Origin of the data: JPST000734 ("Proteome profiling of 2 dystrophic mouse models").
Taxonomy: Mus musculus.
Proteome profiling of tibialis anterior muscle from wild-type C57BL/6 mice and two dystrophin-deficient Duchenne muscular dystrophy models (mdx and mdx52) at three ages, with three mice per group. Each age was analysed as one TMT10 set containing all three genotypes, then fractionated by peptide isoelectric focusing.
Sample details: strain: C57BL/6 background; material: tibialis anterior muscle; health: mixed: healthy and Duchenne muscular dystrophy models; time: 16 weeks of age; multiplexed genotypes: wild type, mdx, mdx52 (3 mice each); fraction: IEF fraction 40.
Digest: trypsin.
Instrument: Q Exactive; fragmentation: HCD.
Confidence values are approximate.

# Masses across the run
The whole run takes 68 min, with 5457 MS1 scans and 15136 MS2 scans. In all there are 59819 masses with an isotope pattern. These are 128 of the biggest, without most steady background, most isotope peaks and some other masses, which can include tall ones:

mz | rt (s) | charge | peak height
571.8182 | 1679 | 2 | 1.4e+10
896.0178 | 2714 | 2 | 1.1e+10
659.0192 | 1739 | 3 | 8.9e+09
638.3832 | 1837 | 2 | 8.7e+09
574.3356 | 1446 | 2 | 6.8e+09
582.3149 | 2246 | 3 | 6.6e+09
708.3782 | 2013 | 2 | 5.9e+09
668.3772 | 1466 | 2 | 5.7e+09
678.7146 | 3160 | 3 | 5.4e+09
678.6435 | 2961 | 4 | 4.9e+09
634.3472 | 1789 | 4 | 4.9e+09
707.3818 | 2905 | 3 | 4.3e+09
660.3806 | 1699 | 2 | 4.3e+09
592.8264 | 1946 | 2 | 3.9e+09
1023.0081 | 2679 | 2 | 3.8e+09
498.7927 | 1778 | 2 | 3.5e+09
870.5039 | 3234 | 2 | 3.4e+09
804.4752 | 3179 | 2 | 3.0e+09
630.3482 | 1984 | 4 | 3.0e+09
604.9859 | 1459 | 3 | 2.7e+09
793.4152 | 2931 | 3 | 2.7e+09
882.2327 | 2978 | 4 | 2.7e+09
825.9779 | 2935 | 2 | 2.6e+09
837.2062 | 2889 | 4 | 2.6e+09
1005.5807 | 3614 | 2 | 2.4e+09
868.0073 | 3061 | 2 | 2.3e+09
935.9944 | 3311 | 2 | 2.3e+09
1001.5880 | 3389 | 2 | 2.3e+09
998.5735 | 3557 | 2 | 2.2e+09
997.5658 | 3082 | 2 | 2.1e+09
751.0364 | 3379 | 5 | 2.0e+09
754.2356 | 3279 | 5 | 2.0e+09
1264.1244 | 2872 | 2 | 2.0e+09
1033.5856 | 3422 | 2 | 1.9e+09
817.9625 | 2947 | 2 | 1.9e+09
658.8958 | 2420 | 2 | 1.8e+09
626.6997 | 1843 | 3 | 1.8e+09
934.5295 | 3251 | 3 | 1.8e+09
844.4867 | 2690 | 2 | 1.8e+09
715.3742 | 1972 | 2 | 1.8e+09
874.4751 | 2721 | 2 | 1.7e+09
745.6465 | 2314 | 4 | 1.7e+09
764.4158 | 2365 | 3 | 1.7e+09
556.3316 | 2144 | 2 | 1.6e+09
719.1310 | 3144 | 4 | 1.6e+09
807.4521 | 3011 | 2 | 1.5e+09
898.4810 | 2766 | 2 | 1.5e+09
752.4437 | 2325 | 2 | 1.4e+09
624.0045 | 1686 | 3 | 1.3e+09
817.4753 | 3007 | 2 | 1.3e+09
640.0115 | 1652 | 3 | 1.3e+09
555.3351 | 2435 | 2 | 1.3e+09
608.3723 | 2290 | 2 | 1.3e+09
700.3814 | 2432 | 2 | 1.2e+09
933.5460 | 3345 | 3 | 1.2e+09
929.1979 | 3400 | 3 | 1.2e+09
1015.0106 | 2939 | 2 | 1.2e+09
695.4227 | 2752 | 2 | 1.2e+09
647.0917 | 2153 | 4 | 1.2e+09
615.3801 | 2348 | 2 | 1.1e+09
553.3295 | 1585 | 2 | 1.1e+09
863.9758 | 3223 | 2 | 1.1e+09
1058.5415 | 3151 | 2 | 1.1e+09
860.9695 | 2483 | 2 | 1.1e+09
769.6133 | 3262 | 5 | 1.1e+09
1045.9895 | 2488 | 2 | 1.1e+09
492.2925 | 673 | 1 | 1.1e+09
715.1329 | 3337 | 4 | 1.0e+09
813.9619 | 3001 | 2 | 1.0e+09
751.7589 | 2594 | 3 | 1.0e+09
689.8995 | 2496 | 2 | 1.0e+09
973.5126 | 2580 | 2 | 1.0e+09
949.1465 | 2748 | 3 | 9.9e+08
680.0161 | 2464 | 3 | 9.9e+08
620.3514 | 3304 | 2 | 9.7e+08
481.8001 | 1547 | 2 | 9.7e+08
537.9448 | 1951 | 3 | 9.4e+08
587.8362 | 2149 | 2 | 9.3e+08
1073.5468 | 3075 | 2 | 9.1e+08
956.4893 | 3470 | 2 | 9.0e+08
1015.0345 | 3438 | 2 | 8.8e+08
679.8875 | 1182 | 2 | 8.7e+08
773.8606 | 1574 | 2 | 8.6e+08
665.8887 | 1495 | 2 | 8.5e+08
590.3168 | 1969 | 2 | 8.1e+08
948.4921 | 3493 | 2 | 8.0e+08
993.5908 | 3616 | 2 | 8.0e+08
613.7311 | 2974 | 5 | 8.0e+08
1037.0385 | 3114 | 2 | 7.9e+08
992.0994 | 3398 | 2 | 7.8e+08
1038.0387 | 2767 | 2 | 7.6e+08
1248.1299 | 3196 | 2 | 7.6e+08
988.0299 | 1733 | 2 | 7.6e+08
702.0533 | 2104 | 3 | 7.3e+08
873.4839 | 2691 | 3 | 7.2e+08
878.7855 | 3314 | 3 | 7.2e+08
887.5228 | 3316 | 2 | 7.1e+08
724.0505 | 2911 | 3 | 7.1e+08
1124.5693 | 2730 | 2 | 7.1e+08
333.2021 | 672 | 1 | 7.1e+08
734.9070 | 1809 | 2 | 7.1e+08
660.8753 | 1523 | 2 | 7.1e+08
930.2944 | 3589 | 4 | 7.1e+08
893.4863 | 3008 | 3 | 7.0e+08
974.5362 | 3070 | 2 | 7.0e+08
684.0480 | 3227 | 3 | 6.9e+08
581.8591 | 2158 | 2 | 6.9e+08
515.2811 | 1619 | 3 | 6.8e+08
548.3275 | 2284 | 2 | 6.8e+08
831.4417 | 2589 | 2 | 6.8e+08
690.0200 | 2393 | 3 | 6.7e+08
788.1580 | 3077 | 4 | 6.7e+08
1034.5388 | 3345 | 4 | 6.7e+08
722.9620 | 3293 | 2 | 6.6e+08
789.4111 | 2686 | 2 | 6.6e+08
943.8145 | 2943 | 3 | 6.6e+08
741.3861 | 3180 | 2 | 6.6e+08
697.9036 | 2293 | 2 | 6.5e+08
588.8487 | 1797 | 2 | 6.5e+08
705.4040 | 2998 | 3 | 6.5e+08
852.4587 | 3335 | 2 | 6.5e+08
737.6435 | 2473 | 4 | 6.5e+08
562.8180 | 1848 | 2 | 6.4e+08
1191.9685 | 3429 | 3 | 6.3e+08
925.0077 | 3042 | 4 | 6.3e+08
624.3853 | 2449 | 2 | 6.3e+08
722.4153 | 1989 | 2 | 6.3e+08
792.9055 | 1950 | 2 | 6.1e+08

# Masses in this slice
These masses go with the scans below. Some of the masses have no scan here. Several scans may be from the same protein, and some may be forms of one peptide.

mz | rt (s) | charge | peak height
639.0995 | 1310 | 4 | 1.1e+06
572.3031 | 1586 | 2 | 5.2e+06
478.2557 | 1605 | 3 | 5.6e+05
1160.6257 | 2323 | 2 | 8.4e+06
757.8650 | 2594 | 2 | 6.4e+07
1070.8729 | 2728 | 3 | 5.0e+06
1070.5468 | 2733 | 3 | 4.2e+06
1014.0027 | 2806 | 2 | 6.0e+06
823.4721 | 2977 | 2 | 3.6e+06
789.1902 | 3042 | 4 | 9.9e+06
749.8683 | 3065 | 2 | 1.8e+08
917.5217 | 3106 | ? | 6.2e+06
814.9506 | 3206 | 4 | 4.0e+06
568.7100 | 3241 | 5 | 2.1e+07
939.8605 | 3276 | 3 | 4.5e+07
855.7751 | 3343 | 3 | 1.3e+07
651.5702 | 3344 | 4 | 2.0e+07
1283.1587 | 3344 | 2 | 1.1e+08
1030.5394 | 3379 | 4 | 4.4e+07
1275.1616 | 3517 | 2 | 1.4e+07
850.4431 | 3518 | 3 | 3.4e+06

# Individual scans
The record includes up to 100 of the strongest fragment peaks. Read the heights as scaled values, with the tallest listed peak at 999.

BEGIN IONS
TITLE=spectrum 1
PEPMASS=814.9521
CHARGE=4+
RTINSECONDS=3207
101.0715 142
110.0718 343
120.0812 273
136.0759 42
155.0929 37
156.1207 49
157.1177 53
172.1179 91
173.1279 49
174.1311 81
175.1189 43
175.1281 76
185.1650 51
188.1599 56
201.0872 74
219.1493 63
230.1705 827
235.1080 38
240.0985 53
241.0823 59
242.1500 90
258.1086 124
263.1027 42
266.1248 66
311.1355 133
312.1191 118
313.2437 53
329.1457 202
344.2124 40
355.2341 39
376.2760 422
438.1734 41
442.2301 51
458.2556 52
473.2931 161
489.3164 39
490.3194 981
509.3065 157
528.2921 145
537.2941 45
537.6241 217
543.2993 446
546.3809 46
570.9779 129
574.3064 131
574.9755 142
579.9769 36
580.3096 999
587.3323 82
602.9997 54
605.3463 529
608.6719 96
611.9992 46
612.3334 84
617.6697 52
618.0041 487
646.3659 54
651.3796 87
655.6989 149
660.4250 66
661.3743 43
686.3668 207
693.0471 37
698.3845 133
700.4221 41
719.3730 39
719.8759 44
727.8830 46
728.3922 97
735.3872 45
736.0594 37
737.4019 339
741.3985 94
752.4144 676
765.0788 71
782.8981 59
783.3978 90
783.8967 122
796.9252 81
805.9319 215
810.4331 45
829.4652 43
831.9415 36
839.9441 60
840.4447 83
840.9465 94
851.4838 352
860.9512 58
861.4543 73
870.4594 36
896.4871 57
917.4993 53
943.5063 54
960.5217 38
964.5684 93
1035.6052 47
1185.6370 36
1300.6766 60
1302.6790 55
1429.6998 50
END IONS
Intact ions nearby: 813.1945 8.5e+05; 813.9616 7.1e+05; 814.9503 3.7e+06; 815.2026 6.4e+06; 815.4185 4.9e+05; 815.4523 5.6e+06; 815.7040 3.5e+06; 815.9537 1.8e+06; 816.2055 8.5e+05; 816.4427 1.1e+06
What it could be: unknown

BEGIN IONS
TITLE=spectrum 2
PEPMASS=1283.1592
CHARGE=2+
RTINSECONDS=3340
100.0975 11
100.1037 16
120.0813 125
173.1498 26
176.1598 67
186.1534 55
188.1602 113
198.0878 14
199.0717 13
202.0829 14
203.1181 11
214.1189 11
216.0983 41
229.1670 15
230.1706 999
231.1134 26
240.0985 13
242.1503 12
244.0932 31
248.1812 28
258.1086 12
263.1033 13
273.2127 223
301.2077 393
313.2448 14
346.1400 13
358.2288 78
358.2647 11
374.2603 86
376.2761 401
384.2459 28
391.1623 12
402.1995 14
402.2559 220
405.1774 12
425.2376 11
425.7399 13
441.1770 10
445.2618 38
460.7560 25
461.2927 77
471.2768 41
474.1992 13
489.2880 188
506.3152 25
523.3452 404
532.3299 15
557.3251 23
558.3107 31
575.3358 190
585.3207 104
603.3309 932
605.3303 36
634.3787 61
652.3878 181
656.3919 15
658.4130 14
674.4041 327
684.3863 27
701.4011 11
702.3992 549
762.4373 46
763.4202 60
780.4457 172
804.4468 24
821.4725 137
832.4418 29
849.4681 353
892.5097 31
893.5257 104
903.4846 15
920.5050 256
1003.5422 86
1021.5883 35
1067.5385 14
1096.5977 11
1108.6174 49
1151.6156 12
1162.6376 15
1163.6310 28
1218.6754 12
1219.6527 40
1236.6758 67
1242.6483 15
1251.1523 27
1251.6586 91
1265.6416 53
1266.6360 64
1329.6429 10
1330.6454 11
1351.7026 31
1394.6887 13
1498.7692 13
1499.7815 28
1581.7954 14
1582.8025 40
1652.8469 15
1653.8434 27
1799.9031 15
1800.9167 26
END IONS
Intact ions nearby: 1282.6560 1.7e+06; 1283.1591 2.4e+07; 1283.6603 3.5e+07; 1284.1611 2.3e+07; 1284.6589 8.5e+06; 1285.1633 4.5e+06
What it could be:
  (tmt)-ATSNVFAM(ox)FDQSQIQEFK(tmt), probability 99%
Explained peaks: 376.28 is y(1), 523.35 is y(2), 652.39 is y(3), 780.45 is y(4), 893.53 is y(5), 1021.59 is y(6), 1108.62 is y(7), 1236.68 is y(8), 1351.70 is y(9), 1498.77 is y(10), 301.21 is b(1), 402.26 is b(2), 489.29 is b(3), 603.33 is b(4), 702.40 is b(5), 849.47 is b(6), 920.51 is b(7), 1067.54 is b(8), 1329.64 is b(10), 358.26 is y(1)-H2O, 506.32 is y(2)-NH3, 634.38 is y(3)-H2O, 762.44 is y(4)-H2O, 763.42 is y(4)-NH3, 1218.68 is y(8)-H2O, 1219.65 is y(8)-NH3, 1652.85 is y(12)-CH4SO, 384.25 is b(2)-H2O, 471.28 is b(3)-H2O, 585.32 is b(4)-H2O, 684.39 is b(5)-H2O, 832.44 is b(6)-NH3, 903.48 is b(7)-NH3, 1003.54 is b(8)-CH4SO, 1265.64 is b(10)-CH4SO, 273.21 is a(1), 374.26 is a(2), 461.29 is a(3), 575.34 is a(4), 674.40 is a(5), 821.47 is a(6), 892.51 is a(7), 1251.15 is parent-CH4SO++, 198.09 is int(QS-H2O), 202.08 is int(SN), 214.12 is int(NV), 216.10 is int(QS), 240.10 is int(QE-H2O), 242.15 is int(QI), 244.09 is int(DQ), 258.11 is int(QE), 263.10 is int(FD), 391.16 is int(FDQ), 402.20 is int(TSNV), 405.18 is int(QEF), 120.08 is F immonium, 230.17 is intact tag, 1266.64 is b(10)-CH4SO isotope, 1330.65 is b(10) isotope, 1653.84 is y(12)-CH4SO isotope

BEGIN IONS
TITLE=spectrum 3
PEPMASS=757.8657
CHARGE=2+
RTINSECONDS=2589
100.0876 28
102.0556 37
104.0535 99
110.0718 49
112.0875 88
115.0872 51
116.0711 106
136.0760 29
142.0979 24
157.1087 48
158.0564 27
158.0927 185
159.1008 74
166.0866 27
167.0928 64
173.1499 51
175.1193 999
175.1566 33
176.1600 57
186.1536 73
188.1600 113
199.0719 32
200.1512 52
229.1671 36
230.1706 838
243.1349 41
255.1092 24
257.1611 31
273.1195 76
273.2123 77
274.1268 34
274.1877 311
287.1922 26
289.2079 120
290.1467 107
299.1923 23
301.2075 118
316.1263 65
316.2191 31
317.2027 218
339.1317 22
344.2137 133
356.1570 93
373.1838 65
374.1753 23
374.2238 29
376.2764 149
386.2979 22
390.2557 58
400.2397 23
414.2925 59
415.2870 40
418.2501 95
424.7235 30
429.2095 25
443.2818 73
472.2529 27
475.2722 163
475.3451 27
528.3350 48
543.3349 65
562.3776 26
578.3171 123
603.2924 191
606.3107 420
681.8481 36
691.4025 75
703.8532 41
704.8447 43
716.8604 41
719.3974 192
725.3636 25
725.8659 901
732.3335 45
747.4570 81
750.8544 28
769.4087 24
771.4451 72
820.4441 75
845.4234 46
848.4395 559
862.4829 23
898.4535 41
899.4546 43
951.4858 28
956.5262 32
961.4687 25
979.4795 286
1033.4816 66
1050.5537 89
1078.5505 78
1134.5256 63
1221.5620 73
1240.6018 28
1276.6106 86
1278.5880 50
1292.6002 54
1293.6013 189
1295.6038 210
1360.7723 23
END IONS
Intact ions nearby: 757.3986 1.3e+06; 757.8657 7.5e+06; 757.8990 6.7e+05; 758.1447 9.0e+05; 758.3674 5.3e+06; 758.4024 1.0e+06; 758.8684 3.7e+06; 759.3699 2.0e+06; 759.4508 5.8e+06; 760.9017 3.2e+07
What it could be:
  (tmt)-STGMIEMVM(ox)DR, probability 99%
Explained peaks: 175.12 is y(1), 290.15 is y(2), 317.20 is b(1), 418.25 is b(2), 475.27 is b(3), 606.31 is b(4), 719.40 is b(5), 848.44 is b(6), 979.48 is b(7), 1078.55 is b(8), 157.11 is y(1)-H2O, 158.09 is y(1)-NH3, 273.12 is y(2)-NH3, 373.18 is y(3)-CH4SO, 472.25 is y(4)-CH4SO, 603.29 is y(5)-CH4SO, 732.33 is y(6)-CH4SO, 845.42 is y(7)-CH4SO, 1033.48 is y(9)-CH4SO, 1134.53 is y(10)-CH4SO, 400.24 is b(2)-H2O, 961.47 is b(7)-H2O, 1276.61 is b(10)-CH4SO, 289.21 is a(1), 390.26 is a(2), 578.32 is a(4), 691.40 is a(5), 820.44 is a(6), 951.49 is a(7), 1050.55 is a(8), 725.87 is parent-CH4SO++, 374.18 is int(MIE), 102.06 is E immonium, 104.05 is M immonium, 112.09 is R-NH3 immonium, 230.17 is intact tag

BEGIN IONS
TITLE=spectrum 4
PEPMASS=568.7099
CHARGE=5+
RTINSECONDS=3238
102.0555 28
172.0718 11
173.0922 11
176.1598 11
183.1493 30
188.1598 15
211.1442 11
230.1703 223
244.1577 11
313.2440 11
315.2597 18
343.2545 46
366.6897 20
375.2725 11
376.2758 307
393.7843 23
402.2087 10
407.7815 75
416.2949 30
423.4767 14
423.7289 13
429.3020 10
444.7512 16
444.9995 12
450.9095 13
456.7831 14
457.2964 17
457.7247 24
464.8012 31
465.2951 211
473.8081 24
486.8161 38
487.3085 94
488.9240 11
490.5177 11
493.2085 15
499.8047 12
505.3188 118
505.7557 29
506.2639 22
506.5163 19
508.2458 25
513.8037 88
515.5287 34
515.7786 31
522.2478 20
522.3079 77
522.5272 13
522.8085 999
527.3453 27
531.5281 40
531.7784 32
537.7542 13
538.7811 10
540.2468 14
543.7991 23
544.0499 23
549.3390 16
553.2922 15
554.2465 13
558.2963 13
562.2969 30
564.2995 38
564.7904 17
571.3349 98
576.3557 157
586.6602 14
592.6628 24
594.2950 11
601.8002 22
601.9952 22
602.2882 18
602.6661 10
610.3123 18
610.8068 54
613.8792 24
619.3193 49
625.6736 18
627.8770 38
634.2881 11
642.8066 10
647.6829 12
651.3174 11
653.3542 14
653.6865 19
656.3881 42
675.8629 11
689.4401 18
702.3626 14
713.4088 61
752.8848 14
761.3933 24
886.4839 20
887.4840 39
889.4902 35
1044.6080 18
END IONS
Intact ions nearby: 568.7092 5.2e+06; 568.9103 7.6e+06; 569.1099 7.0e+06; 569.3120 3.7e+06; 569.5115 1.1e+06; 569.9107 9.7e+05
What it could be:
  (tmt)-LNK(tmt)DDPIGNINLAM(ox)EIAEK(tmt) with a calcium ion in place of two protons (+37.947 Da) (unlocalised), probability 90%
Explained peaks: 376.28 is y(1), 505.32 is y(2), 576.36 is y(3), 689.44 is y(4), 537.75 is y(7)++, 594.30 is y(8)++, 651.32 is y(9)++, 343.25 is b(1), 457.30 is b(2), 407.78 is b(3)++, 465.30 is b(4)++, 1044.61 is b(5), 522.81 is b(5)++, 571.33 is b(6)++, 627.88 is b(7)++, 656.39 is b(8)++, 713.41 is b(9)++, 487.31 is y(2)-H2O, 244.16 is y(2)-H2O++, 505.76 is y(7)-CH4SO++, 562.30 is y(8)-CH4SO++, 619.32 is y(9)-CH4SO++, 642.81 is y(9)-NH3++, 456.78 is b(4)-NH3++, 513.80 is b(5)-H2O++, 315.26 is a(1), 429.30 is a(2), 172.07 is int(GN), 183.15 is int(PI-CO), 211.14 is int(PI), 702.36 is int(NK(tmt)DD), 102.06 is E immonium, 230.17 is intact tag

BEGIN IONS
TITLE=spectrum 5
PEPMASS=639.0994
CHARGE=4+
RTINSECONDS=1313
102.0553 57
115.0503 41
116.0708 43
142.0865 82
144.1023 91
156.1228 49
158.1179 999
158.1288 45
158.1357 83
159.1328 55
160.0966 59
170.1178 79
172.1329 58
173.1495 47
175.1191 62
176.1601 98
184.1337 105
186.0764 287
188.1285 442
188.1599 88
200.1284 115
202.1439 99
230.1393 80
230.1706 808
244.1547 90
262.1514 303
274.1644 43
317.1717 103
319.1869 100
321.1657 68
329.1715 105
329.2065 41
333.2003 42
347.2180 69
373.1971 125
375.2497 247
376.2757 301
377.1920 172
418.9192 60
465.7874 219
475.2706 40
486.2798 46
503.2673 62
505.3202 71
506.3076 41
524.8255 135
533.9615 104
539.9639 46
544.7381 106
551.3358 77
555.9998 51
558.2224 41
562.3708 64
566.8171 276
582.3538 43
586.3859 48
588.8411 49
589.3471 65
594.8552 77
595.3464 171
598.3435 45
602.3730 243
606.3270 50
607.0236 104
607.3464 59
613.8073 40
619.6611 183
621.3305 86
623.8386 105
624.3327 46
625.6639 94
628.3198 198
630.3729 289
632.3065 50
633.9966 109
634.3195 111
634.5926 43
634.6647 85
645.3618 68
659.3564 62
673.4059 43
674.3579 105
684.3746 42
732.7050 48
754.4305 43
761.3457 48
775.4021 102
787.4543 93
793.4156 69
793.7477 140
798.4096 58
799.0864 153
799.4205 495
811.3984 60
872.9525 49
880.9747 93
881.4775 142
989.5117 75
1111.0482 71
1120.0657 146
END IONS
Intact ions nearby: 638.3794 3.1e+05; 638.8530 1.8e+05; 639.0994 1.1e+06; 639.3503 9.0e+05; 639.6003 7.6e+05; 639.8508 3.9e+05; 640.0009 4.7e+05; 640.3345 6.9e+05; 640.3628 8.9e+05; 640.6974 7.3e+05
What it could be:
  (tmt)-GSEEEEK(tmt)EEGK(tmt)EEK(tmt), probability 90%
Explained peaks: 376.28 is y(1), 505.32 is y(2), 524.83 is y(5)++, 589.35 is y(6)++, 598.34 is y(9)+++, 684.37 is y(11)+++, 503.27 is b(3), 632.31 is b(4), 761.35 is b(5), 624.33 is b(7)++, 244.15 is y(2)-H2O++, 645.36 is y(7)-NH3++, 475.27 is a(3), 634.59 is parent-H2O++++, 102.06 is E immonium, 230.17 is intact tag

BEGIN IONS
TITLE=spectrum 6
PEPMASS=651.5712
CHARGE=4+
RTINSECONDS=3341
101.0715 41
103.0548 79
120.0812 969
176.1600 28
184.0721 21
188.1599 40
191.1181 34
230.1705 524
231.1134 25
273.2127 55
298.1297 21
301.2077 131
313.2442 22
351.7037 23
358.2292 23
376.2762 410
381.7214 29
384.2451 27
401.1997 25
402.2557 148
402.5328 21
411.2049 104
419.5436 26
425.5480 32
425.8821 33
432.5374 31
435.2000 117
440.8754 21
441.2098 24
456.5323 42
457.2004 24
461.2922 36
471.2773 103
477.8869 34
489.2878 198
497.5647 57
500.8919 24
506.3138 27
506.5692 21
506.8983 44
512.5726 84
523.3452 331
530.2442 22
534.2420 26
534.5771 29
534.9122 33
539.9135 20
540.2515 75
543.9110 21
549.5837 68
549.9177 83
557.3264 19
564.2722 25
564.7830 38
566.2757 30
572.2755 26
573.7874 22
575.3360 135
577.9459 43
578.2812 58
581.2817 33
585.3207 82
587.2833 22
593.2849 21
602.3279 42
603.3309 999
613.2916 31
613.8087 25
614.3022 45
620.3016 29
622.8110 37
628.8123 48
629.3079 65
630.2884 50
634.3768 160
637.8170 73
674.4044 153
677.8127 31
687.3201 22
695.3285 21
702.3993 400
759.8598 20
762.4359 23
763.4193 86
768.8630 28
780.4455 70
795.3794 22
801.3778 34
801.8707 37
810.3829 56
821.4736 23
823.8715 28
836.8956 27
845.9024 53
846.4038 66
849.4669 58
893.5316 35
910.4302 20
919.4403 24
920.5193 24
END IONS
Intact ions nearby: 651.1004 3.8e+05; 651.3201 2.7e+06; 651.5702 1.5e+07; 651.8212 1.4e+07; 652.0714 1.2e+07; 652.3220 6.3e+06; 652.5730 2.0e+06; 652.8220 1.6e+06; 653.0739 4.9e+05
What it could be: unidentified

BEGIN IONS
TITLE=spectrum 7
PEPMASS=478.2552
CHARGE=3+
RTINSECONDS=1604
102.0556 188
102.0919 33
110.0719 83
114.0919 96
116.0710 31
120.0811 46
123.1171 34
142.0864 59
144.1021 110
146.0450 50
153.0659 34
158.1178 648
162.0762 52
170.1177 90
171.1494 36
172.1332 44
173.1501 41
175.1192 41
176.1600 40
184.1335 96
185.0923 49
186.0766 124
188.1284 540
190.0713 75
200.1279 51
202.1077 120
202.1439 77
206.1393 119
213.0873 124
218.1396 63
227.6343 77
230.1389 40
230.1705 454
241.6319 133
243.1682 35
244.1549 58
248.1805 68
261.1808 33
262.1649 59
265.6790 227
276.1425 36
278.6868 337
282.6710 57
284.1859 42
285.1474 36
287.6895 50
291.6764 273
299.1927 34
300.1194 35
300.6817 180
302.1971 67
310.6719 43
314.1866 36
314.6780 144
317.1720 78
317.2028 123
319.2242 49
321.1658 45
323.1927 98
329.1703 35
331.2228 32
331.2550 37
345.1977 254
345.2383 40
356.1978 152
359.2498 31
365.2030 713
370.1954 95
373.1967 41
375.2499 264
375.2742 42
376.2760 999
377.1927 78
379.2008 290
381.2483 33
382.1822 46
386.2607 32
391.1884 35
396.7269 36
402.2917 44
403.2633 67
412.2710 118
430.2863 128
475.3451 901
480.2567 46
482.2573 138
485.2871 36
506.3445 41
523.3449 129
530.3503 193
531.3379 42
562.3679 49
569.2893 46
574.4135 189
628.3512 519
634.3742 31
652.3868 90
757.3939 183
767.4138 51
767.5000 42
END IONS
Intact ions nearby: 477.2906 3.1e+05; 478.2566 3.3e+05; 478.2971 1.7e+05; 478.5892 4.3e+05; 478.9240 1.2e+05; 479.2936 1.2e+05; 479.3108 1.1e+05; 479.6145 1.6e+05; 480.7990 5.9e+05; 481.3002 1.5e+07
What it could be:
  (tmt)-N(deam)HSPDEFK(tmt), probability 99%
Explained peaks: 376.28 is y(1), 523.34 is y(2), 652.39 is y(3), 767.41 is y(4), 345.20 is b(1), 482.26 is b(2), 241.63 is b(2)++, 569.29 is b(3), 285.15 is b(3)++, 391.19 is b(5)++, 359.25 is y(1)-NH3, 634.37 is y(3)-H2O, 276.14 is b(3)-H2O++, 382.18 is b(5)-H2O++, 317.20 is a(1), 102.06 is E immonium, 110.07 is H immonium, 120.08 is F immonium, 230.17 is intact tag

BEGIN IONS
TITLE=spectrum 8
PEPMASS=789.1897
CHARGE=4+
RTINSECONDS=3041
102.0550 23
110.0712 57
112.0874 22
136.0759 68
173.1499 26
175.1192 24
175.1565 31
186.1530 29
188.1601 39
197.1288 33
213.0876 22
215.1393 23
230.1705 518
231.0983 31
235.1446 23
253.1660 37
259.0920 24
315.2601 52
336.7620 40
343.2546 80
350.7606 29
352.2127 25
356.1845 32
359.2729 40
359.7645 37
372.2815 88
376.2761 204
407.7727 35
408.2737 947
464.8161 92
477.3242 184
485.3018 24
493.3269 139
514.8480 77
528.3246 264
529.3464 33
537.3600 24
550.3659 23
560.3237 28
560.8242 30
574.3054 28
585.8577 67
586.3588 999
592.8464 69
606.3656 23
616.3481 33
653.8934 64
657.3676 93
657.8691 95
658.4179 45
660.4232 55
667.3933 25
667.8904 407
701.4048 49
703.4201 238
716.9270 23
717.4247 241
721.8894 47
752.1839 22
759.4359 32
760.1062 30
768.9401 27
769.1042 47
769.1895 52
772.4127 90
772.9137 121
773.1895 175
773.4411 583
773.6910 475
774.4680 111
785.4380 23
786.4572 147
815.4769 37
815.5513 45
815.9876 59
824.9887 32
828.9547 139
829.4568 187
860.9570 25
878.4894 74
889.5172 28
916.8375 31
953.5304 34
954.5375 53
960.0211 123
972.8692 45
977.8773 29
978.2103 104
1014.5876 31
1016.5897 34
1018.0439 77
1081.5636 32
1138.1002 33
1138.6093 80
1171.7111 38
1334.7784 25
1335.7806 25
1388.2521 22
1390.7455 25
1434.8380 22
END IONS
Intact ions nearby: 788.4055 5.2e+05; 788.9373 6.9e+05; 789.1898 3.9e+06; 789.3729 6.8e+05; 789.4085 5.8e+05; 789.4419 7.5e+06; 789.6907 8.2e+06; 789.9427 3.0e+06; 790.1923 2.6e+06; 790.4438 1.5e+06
What it could be:
  (tmt)-LK(tmt)DLGADYVLTEEELRM(ox)PETK(tmt), probability 99%
Explained peaks: 376.28 is y(1), 477.32 is y(2), 606.37 is y(3), 703.42 is y(4), 352.21 is y(4)++, 560.32 is y(7)++, 860.96 is y(12)++, 574.31 is y(12)+++, 343.25 is b(1), 350.76 is b(2)++, 408.27 is b(3)++, 464.82 is b(4)++, 493.33 is b(5)++, 1171.71 is b(7), 586.36 is b(7)++, 1334.78 is b(8), 667.89 is b(8)++, 717.42 is b(9)++, 953.53 is b(13)++, 786.46 is y(5)-CH4SO, 528.32 is y(7)-CH4SO++, 828.95 is y(12)-CH4SO++, 315.26 is a(1), 773.19 is parent-CH4SO++++, 197.13 is int(LT-H2O), 213.09 is int(TE-H2O), 215.14 is int(LT), 231.10 is int(TE), 259.09 is int(EE), 102.06 is E immonium, 112.09 is R-NH3 immonium, 136.08 is Y immonium, 230.17 is intact tag, 560.82 is y(7)++ isotope, 773.44 is parent-CH4SO++++ isotope, 773.69 is parent-CH4SO++++ 2nd isotope, 829.46 is y(12)-CH4SO++ isotope, 1335.78 is b(8) isotope

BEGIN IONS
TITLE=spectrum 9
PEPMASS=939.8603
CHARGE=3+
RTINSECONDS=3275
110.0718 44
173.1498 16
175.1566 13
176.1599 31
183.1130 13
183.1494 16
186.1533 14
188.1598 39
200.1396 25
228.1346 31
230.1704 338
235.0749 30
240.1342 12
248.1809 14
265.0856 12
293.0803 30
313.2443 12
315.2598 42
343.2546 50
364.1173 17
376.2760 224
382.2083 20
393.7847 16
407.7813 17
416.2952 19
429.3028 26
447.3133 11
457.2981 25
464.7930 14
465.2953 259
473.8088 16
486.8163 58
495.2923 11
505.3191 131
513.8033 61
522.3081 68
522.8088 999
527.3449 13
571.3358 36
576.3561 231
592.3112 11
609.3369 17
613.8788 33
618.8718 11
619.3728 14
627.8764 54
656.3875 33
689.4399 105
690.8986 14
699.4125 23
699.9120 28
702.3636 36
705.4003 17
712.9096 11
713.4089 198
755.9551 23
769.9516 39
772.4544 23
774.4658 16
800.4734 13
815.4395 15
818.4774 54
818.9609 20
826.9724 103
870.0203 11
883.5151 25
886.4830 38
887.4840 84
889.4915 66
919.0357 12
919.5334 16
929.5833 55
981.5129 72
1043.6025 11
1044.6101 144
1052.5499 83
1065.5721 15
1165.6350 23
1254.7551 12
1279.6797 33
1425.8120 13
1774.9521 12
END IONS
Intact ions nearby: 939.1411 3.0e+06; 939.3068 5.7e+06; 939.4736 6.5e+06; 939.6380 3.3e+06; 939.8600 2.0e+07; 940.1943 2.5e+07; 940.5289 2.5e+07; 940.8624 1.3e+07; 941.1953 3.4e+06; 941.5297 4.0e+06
Against scan 4, this peptide measures about 21.95 Da lighter. The peaks in common include that scan's b(6)++, b(7)++, b(8)++, b(9)++, y(1), y(2), y(3) and y(4).
What it could be:
  (tmt)-LNK(tmt)DDPIGNINLAM(diox)EIAEK(tmt), probability 90%
Explained peaks: 376.28 is y(1), 505.32 is y(2), 576.36 is y(3), 689.44 is y(4), 818.48 is y(5), 981.51 is y(6), 1052.55 is y(7), 1165.64 is y(8), 1279.68 is y(9), 887.48 is y(14)++, 343.25 is b(1), 457.30 is b(2), 407.78 is b(3)++, 929.58 is b(4), 465.30 is b(4)++, 1044.61 is b(5), 522.81 is b(5)++, 571.34 is b(6)++, 1254.76 is b(7), 627.88 is b(7)++, 656.39 is b(8)++, 1425.81 is b(9), 713.41 is b(9)++, 769.95 is b(10)++, 826.97 is b(11)++, 883.52 is b(12)++, 919.04 is b(13)++, 800.47 is y(5)-H2O, 513.80 is b(5)-H2O++, 618.87 is b(7)-H2O++, 315.26 is a(1), 429.30 is a(2), 200.14 is int(NI-CO), 228.13 is int(NI), 235.07 is int(AM(diox)), 265.09 is int(M(diox)E-CO), 293.08 is int(M(diox)E), 364.12 is int(AM(diox)E), 382.21 is int(PIGN), 495.29 is int(PIGNI), 609.34 is int(PIGNIN), 702.36 is int(NK(tmt)DD), 230.17 is intact tag, 619.37 is b(7)-H2O++ isotope, 919.53 is b(13)++ isotope

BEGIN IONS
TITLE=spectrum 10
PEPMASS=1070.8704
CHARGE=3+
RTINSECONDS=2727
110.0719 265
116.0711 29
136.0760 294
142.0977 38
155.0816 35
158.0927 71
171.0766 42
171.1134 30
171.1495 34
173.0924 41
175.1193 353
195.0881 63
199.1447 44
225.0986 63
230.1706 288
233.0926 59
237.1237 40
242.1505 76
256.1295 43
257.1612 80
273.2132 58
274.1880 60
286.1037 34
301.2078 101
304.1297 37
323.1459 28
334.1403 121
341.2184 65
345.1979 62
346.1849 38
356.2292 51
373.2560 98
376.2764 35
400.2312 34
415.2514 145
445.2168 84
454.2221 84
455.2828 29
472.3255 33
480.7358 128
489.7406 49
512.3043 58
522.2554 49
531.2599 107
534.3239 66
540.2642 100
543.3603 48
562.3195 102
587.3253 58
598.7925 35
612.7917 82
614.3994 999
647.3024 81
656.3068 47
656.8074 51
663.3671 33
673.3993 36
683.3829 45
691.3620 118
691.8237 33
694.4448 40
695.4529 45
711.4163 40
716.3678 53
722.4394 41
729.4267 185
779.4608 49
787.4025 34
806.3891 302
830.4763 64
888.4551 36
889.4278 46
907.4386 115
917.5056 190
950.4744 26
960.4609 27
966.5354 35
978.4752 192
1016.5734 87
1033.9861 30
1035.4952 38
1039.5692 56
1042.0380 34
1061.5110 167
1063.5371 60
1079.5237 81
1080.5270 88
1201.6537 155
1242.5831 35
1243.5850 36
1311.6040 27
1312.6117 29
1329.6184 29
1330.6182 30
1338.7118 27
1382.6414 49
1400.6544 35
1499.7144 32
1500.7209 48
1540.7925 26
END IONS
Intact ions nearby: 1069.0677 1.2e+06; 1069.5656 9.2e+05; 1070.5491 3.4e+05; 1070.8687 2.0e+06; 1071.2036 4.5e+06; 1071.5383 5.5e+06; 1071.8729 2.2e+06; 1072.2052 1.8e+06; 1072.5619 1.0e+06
What it could be:
  (tmt)-ANFEDTATYSAVATNSHGQVSTN(deam)AAVVVR, probability 99%
Explained peaks: 175.12 is y(1), 274.19 is y(2), 373.26 is y(3), 472.33 is y(4), 543.36 is y(5), 614.40 is y(6), 729.43 is y(7), 830.48 is y(8), 917.51 is y(9), 1016.57 is y(10), 1201.65 is y(12), 1338.71 is y(13), 301.21 is b(1), 415.25 is b(2), 562.32 is b(3), 691.36 is b(4), 806.39 is b(5), 907.44 is b(6), 978.48 is b(7), 1079.52 is b(8), 1242.58 is b(9), 1329.62 is b(10), 1400.65 is b(11), 1499.71 is b(12), 1033.99 is b(18)++, 158.09 is y(1)-NH3, 257.16 is y(2)-NH3, 356.23 is y(3)-NH3, 889.43 is b(6)-H2O, 960.46 is b(7)-H2O, 1061.51 is b(8)-H2O, 1311.60 is b(10)-H2O, 1382.64 is b(11)-H2O, 273.21 is a(1), 534.32 is a(3), 663.37 is a(4), 950.47 is a(7), 155.08 is int(TA-H2O), 171.11 is int(AV), 171.15 is int(VV-CO), 173.09 is int(TA), 195.09 is int(HG), 199.14 is int(VV), 225.10 is int(SH), 242.15 is int(AVA), 323.15 is int(HGQ), 341.22 is int(AAVV), 110.07 is H immonium, 136.08 is Y immonium, 230.17 is intact tag, 1080.53 is b(8) isotope, 1243.59 is b(9) isotope, 1312.61 is b(10)-H2O isotope, 1330.62 is b(10) isotope, 1500.72 is b(12) isotope

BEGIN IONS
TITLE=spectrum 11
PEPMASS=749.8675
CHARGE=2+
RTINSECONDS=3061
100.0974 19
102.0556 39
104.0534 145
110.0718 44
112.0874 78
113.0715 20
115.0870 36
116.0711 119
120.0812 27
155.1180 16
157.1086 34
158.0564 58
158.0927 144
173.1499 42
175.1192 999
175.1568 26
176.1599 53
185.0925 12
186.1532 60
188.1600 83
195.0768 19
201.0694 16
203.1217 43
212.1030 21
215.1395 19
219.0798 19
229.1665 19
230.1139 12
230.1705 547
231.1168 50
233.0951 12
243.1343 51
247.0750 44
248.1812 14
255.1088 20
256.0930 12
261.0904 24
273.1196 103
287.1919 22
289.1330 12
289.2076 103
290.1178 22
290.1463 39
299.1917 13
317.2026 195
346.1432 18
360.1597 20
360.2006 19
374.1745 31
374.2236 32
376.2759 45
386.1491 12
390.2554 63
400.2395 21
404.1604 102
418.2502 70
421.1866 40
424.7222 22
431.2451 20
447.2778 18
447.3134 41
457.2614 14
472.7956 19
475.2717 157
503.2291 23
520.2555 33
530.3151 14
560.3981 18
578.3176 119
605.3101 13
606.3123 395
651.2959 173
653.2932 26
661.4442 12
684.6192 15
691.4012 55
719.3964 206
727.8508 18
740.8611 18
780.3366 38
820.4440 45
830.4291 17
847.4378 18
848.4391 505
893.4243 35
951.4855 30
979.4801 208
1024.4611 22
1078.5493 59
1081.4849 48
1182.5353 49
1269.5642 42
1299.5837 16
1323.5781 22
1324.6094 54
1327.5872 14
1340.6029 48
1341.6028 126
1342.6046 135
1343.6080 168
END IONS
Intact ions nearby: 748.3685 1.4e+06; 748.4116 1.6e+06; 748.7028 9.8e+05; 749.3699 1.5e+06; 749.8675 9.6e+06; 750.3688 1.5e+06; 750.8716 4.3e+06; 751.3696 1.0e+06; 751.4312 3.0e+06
Relative to scan 3, this peptide measures about 16.00 Da lighter. Recurring here: scan 3's b(3), b(4), b(5), b(6), b(7), b(8), y(1) and y(2).
What it could be:
  (tmt)-STGMIEMVMDR, probability 99%
Explained peaks: 175.12 is y(1), 290.15 is y(2), 421.19 is y(3), 520.26 is y(4), 651.30 is y(5), 780.34 is y(6), 893.42 is y(7), 1024.46 is y(8), 1081.48 is y(9), 1182.54 is y(10), 317.20 is b(1), 418.25 is b(2), 475.27 is b(3), 606.31 is b(4), 719.40 is b(5), 848.44 is b(6), 979.48 is b(7), 1078.55 is b(8), 1324.61 is b(10), 157.11 is y(1)-H2O, 158.09 is y(1)-NH3, 273.12 is y(2)-NH3, 404.16 is y(3)-NH3, 503.23 is y(4)-NH3, 400.24 is b(2)-H2O, 457.26 is b(3)-H2O, 830.43 is b(6)-H2O, 289.21 is a(1), 390.26 is a(2), 447.28 is a(3), 578.32 is a(4), 691.40 is a(5), 820.44 is a(6), 951.49 is a(7), 740.86 is parent-H2O++, 203.12 is int(MV-CO), 215.14 is int(IE-CO), 219.08 is int(MD-CO), 231.12 is int(MV), 233.10 is int(EM-CO), 243.13 is int(IE), 247.08 is int(MD), 261.09 is int(EM), 290.12 is int(TGM), 346.14 is int(VMD), 360.16 is int(EMV), 374.17 is int(MIE), 102.06 is E immonium, 104.05 is M immonium, 112.09 is R-NH3 immonium, 230.17 is intact tag

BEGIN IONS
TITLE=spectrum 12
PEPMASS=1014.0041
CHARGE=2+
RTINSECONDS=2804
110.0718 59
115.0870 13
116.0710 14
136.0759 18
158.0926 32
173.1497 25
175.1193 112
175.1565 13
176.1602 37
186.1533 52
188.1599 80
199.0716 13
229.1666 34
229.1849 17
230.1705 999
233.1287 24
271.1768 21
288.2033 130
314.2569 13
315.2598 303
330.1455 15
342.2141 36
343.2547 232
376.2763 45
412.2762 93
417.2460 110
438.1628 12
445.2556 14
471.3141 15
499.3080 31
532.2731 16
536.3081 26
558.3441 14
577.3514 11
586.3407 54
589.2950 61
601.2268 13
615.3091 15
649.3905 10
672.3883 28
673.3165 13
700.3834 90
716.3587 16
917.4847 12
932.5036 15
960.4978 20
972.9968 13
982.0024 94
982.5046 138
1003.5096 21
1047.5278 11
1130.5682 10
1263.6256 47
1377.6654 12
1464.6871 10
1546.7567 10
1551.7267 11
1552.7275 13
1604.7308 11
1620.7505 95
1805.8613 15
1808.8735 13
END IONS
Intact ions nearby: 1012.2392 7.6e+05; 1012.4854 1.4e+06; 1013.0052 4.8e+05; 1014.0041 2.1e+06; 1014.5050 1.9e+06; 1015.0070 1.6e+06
What it could be:
  (tmt)-IS(-h2o)SSNPYSTVTM(ox)DELR, probability 65%
  (tmt)-ISS(-h2o)SNPYSTVTM(ox)DELR, probability 10%
  (tmt)-ISSS(-h2o)NPYSTVTM(ox)DELR, probability 10%
Explained peaks (top candidate): 175.12 is y(1), 288.20 is y(2), 417.25 is y(3), 532.27 is y(4), 343.25 is b(1), 412.28 is b(2), 499.31 is b(3), 586.34 is b(4), 700.38 is b(5), 960.50 is b(7), 1047.53 is b(8), 158.09 is y(1)-NH3, 271.18 is y(2)-NH3, 615.31 is y(5)-CH4SO, 716.36 is y(6)-CH4SO, 1003.51 is y(9)-CH4SO, 1263.63 is y(11)-CH4SO, 1377.67 is y(12)-CH4SO, 1551.73 is y(14)-CH4SO, 1620.75 is y(15)-CH4SO, 1130.57 is b(9)-H2O, 1546.76 is b(13)-CH4SO, 315.26 is a(1), 471.31 is a(3), 558.34 is a(4), 672.39 is a(5), 932.50 is a(7), 982.00 is parent-CH4SO++, 136.08 is Y immonium, 230.17 is intact tag, 982.50 is parent-CH4SO++ isotope, 1552.73 is y(14)-CH4SO isotope

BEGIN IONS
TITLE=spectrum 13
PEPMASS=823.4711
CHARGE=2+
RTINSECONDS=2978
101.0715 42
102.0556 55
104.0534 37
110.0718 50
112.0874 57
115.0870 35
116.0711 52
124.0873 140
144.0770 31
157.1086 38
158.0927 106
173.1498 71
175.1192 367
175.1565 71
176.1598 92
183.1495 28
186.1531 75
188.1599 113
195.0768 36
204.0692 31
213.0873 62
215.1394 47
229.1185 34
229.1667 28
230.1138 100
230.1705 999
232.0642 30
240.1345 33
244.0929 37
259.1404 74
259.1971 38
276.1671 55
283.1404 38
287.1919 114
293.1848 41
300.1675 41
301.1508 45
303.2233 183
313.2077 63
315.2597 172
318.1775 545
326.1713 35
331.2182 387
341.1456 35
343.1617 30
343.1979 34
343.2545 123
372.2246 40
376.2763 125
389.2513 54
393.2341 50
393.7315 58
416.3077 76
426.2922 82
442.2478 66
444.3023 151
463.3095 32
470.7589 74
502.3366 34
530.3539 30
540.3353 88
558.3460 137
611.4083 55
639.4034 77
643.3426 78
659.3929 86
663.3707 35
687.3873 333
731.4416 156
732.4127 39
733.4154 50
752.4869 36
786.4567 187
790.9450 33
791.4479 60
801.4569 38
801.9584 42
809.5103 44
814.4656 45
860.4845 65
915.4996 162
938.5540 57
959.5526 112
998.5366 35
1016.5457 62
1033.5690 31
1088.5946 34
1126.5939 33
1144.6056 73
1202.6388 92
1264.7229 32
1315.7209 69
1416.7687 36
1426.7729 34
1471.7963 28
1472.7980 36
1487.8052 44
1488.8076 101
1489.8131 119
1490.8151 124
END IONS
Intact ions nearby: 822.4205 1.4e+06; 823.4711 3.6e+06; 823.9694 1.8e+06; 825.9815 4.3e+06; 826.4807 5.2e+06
What it could be:
  (tmt)-TINEVETQILTR, probability 99%
Explained peaks: 175.12 is y(1), 276.17 is y(2), 389.25 is y(3), 502.34 is y(4), 731.44 is y(6), 860.48 is y(7), 959.55 is y(8), 1088.59 is y(9), 1202.64 is y(10), 1315.72 is y(11), 331.22 is b(1), 444.30 is b(2), 558.35 is b(3), 687.39 is b(4), 786.46 is b(5), 915.50 is b(6), 1016.55 is b(7), 1144.61 is b(8), 157.11 is y(1)-H2O, 158.09 is y(1)-NH3, 259.14 is y(2)-NH3, 372.22 is y(3)-NH3, 426.29 is b(2)-H2O, 540.34 is b(3)-H2O, 998.54 is b(7)-H2O, 1126.59 is b(8)-H2O, 303.22 is a(1), 416.31 is a(2), 530.35 is a(3), 659.39 is a(4), 814.47 is parent-H2O++, 343.16 is int(NEV), 343.20 is int(TQI), 101.07 is Q immonium, 102.06 is E immonium, 112.09 is R-NH3 immonium, 230.17 is intact tag

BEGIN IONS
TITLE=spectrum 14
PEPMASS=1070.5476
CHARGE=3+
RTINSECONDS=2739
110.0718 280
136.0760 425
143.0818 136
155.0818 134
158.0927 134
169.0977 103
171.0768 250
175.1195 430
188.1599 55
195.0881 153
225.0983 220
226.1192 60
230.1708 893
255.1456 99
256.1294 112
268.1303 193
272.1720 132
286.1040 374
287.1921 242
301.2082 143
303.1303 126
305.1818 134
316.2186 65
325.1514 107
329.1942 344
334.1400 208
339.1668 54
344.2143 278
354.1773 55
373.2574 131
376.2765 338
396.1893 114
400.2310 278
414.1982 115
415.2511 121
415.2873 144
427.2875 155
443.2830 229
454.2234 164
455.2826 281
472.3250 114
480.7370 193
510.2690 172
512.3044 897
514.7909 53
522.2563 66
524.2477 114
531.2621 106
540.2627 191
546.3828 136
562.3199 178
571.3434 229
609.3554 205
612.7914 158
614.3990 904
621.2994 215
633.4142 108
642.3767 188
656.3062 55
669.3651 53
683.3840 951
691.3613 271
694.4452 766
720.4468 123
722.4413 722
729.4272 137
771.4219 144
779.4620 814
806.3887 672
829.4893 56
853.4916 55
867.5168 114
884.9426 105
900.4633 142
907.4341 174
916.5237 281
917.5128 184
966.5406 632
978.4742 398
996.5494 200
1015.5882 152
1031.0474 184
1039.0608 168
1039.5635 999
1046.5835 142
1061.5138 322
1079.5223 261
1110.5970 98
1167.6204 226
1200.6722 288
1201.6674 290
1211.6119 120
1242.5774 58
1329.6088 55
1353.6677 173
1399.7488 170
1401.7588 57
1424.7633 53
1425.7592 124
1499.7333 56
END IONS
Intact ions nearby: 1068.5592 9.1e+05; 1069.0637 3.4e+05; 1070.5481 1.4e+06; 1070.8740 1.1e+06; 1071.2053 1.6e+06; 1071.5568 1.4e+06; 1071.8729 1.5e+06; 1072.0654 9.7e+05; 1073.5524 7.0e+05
Relative to scan 10, the neutral mass is about 0.97 Da lighter. The peaks in common include scan 10's b(8), b(9), b(10), b(12), y(1), y(3), y(4) and y(6). Shifted by that mass: that scan's y(8) to 829.49, y(9) to 916.52, y(10) to 1015.59, y(12) to 1200.67.
What it could be:
  (tmt)-ANFEDTATYSAVATNSHGQVSTNAAVVVR, probability 90%
Explained peaks: 175.12 is y(1), 373.26 is y(3), 472.33 is y(4), 614.40 is y(6), 829.49 is y(8), 916.52 is y(9), 1015.59 is y(10), 1200.67 is y(12), 669.37 is y(13)++, 1424.76 is y(14), 301.21 is b(1), 415.25 is b(2), 562.32 is b(3), 691.36 is b(4), 806.39 is b(5), 907.43 is b(6), 978.47 is b(7), 1079.52 is b(8), 1242.58 is b(9), 1329.61 is b(10), 1499.73 is b(12), 158.09 is y(1)-NH3, 1061.51 is b(8)-H2O, 303.13 is int(TNS), 110.07 is H immonium, 136.08 is Y immonium, 230.17 is intact tag, 1201.67 is y(12) isotope

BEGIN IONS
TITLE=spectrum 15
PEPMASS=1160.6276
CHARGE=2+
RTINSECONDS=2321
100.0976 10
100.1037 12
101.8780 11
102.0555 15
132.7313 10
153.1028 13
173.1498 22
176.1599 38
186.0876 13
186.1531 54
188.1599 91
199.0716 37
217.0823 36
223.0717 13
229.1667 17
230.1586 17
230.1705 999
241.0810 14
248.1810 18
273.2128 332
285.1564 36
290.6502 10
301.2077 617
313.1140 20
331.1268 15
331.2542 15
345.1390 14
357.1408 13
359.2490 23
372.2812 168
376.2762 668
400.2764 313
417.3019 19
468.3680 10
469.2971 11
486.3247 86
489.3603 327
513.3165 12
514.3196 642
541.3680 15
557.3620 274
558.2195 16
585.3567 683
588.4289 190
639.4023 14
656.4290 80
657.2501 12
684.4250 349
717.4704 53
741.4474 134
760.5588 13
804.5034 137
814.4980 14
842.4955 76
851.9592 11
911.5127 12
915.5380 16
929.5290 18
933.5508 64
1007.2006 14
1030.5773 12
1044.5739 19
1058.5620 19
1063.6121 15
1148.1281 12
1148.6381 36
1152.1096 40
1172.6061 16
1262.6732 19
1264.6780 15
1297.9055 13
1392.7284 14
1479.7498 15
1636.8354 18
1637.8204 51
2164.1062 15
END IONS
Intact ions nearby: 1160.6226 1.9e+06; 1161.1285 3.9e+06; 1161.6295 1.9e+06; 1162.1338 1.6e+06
What it could be:
  (tmt)-AVNAVGTSENSQESEVIK(tmt), probability 99%
Explained peaks: 376.28 is y(1), 489.36 is y(2), 588.43 is y(3), 717.47 is y(4), 804.50 is y(5), 933.55 is y(6), 1148.64 is y(8), 1262.67 is y(9), 1636.84 is y(13), 301.21 is b(1), 400.28 is b(2), 514.32 is b(3), 585.36 is b(4), 684.43 is b(5), 741.45 is b(6), 842.50 is b(7), 929.53 is b(8), 1058.56 is b(9), 1172.61 is b(10), 359.25 is y(1)-NH3, 915.54 is y(6)-H2O, 1044.57 is y(7)-NH3, 911.51 is b(8)-H2O, 273.21 is a(1), 372.28 is a(2), 486.32 is a(3), 557.36 is a(4), 656.43 is a(5), 814.50 is a(7), 1030.58 is a(9), 1152.11 is parent-NH3++, 186.09 is int(NA), 199.07 is int(SE-H2O), 217.08 is int(SE), 285.16 is int(VNA), 313.11 is int(SEN-H2O), 331.13 is int(SEN), 345.14 is int(SQE), 102.06 is E immonium, 230.17 is intact tag

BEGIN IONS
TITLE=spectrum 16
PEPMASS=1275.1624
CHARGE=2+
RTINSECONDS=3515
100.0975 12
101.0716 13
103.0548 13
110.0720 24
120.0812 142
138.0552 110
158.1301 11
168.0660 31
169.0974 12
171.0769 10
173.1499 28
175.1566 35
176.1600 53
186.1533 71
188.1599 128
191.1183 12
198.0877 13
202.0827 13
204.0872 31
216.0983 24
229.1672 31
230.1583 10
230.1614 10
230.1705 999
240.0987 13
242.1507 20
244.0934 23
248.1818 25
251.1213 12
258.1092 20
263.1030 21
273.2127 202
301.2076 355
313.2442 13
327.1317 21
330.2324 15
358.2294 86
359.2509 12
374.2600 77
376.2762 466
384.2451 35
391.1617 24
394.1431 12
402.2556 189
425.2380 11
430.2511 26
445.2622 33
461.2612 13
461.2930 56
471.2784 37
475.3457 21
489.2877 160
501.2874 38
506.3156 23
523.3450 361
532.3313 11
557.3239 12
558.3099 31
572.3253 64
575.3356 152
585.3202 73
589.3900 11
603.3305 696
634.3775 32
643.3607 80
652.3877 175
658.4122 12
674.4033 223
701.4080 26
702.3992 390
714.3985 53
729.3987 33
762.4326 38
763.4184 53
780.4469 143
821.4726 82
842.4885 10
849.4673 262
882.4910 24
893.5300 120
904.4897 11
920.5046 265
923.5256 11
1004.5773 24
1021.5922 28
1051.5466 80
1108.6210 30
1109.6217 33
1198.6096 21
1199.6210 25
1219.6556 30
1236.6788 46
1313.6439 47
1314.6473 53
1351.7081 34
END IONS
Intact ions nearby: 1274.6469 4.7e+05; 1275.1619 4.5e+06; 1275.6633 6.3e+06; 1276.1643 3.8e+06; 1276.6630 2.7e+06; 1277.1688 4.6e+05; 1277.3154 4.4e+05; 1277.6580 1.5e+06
Against scan 2, the neutral mass is about 15.99 Da lighter. Recurring here: that scan's y(2), y(3), y(4), y(5), y(6), y(7), y(8) and y(9). Shifted by that mass: that scan's b(8) to 1051.55, b(10) to 1313.64.
What it could be:
  (tmt)-ATSNVFAMFDQSQIQEFK(tmt), probability 99%
Explained peaks: 376.28 is y(1), 523.35 is y(2), 652.39 is y(3), 780.45 is y(4), 893.53 is y(5), 1021.59 is y(6), 1108.62 is y(7), 1236.68 is y(8), 1351.71 is y(9), 301.21 is b(1), 402.26 is b(2), 489.29 is b(3), 603.33 is b(4), 702.40 is b(5), 849.47 is b(6), 920.50 is b(7), 1051.55 is b(8), 1198.61 is b(9), 1313.64 is b(10), 359.25 is y(1)-NH3, 506.32 is y(2)-NH3, 634.38 is y(3)-H2O, 762.43 is y(4)-H2O, 763.42 is y(4)-NH3, 1219.66 is y(8)-NH3, 384.25 is b(2)-H2O, 471.28 is b(3)-H2O, 585.32 is b(4)-H2O, 273.21 is a(1), 374.26 is a(2), 461.29 is a(3), 575.34 is a(4), 674.40 is a(5), 821.47 is a(6), 198.09 is int(QS-H2O), 202.08 is int(SN), 216.10 is int(QS), 240.10 is int(QE-H2O), 242.15 is int(QI), 244.09 is int(DQ), 258.11 is int(QE), 263.10 is int(FD), 391.16 is int(FDQ), 394.14 is int(MFD), 101.07 is Q immonium, 120.08 is F immonium, 230.17 is intact tag, 1109.62 is y(7) isotope, 1199.62 is b(9) isotope, 1314.65 is b(10) isotope

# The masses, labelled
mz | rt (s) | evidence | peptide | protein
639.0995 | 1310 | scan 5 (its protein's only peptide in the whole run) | (tmt)-GSEEEEK(tmt)EEGK(tmt)EEK(tmt) | Fam114a1 (rests on one peptide)
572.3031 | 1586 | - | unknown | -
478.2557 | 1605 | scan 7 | (tmt)-N(deam)HSPDEFK(tmt) | Mecr
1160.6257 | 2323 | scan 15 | (tmt)-AVNAVGTSENSQESEVIK(tmt) | Myom2
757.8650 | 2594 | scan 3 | (tmt)-STGMIEMVM(ox)DR | Myom2
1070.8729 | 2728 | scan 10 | (tmt)-ANFEDTATYSAVATNSHGQVSTN(deam)AAVVVR | Myom2
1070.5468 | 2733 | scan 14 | (tmt)-ANFEDTATYSAVATNSHGQVSTNAAVVVR | Myom2
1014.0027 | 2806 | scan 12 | (tmt)-IS(-h2o)SSNPYSTVTM(ox)DELR (site uncertain) | Actn2
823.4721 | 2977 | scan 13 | (tmt)-TINEVETQILTR | Actn2
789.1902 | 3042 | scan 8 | (tmt)-LK(tmt)DLGADYVLTEEELRM(ox)PETK(tmt) | Mecr
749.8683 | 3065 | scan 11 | (tmt)-STGMIEMVMDR | Myom2
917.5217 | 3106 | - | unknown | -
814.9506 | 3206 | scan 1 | unknown | -
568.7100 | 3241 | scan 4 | (tmt)-LNK(tmt)DDPIGNINLAM(ox)EIAEK(tmt) plus a calcium ion in place of two protons (+37.947 Da), site not determined | Actn2
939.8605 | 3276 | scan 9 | (tmt)-LNK(tmt)DDPIGNINLAM(diox)EIAEK(tmt) | Actn2
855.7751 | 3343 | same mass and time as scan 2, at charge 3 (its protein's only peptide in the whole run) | (tmt)-ATSNVFAM(ox)FDQSQIQEFK(tmt) | Myl12b (or a close relative) (rests on one peptide)
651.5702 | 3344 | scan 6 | unknown | -
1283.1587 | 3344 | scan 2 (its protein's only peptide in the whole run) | (tmt)-ATSNVFAM(ox)FDQSQIQEFK(tmt) | Myl12b (or a close relative) (rests on one peptide)
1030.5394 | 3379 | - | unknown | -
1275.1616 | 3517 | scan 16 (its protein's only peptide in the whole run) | (tmt)-ATSNVFAMFDQSQIQEFK(tmt) | Myl12b (or a close relative) (rests on one peptide)
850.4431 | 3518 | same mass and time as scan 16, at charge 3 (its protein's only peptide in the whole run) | (tmt)-ATSNVFAMFDQSQIQEFK(tmt) | Myl12b (or a close relative) (rests on one peptide)

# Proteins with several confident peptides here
- Scans 3, 10, 11, 14 and 15: 3 peptides of Myomesin 2 (Myom2, Q14BI5). These scans cover residues 219-247, 686-703 and 1069-1079 of its 1463 residues.
- Scans 4, 9, 12 and 13: 3 peptides of Alpha-actinin-2 (Actn2, Q9JI91). These scans cover residues 203-221, 593-608 and 734-745 of its 894 residues.
- Scans 7 and 8: 2 peptides of Enoyl-[acyl-carrier-protein] reductase, mitochondrial (Mecr, Q9DCS3). These scans cover residues 228-248 and 318-325 of its 373 residues.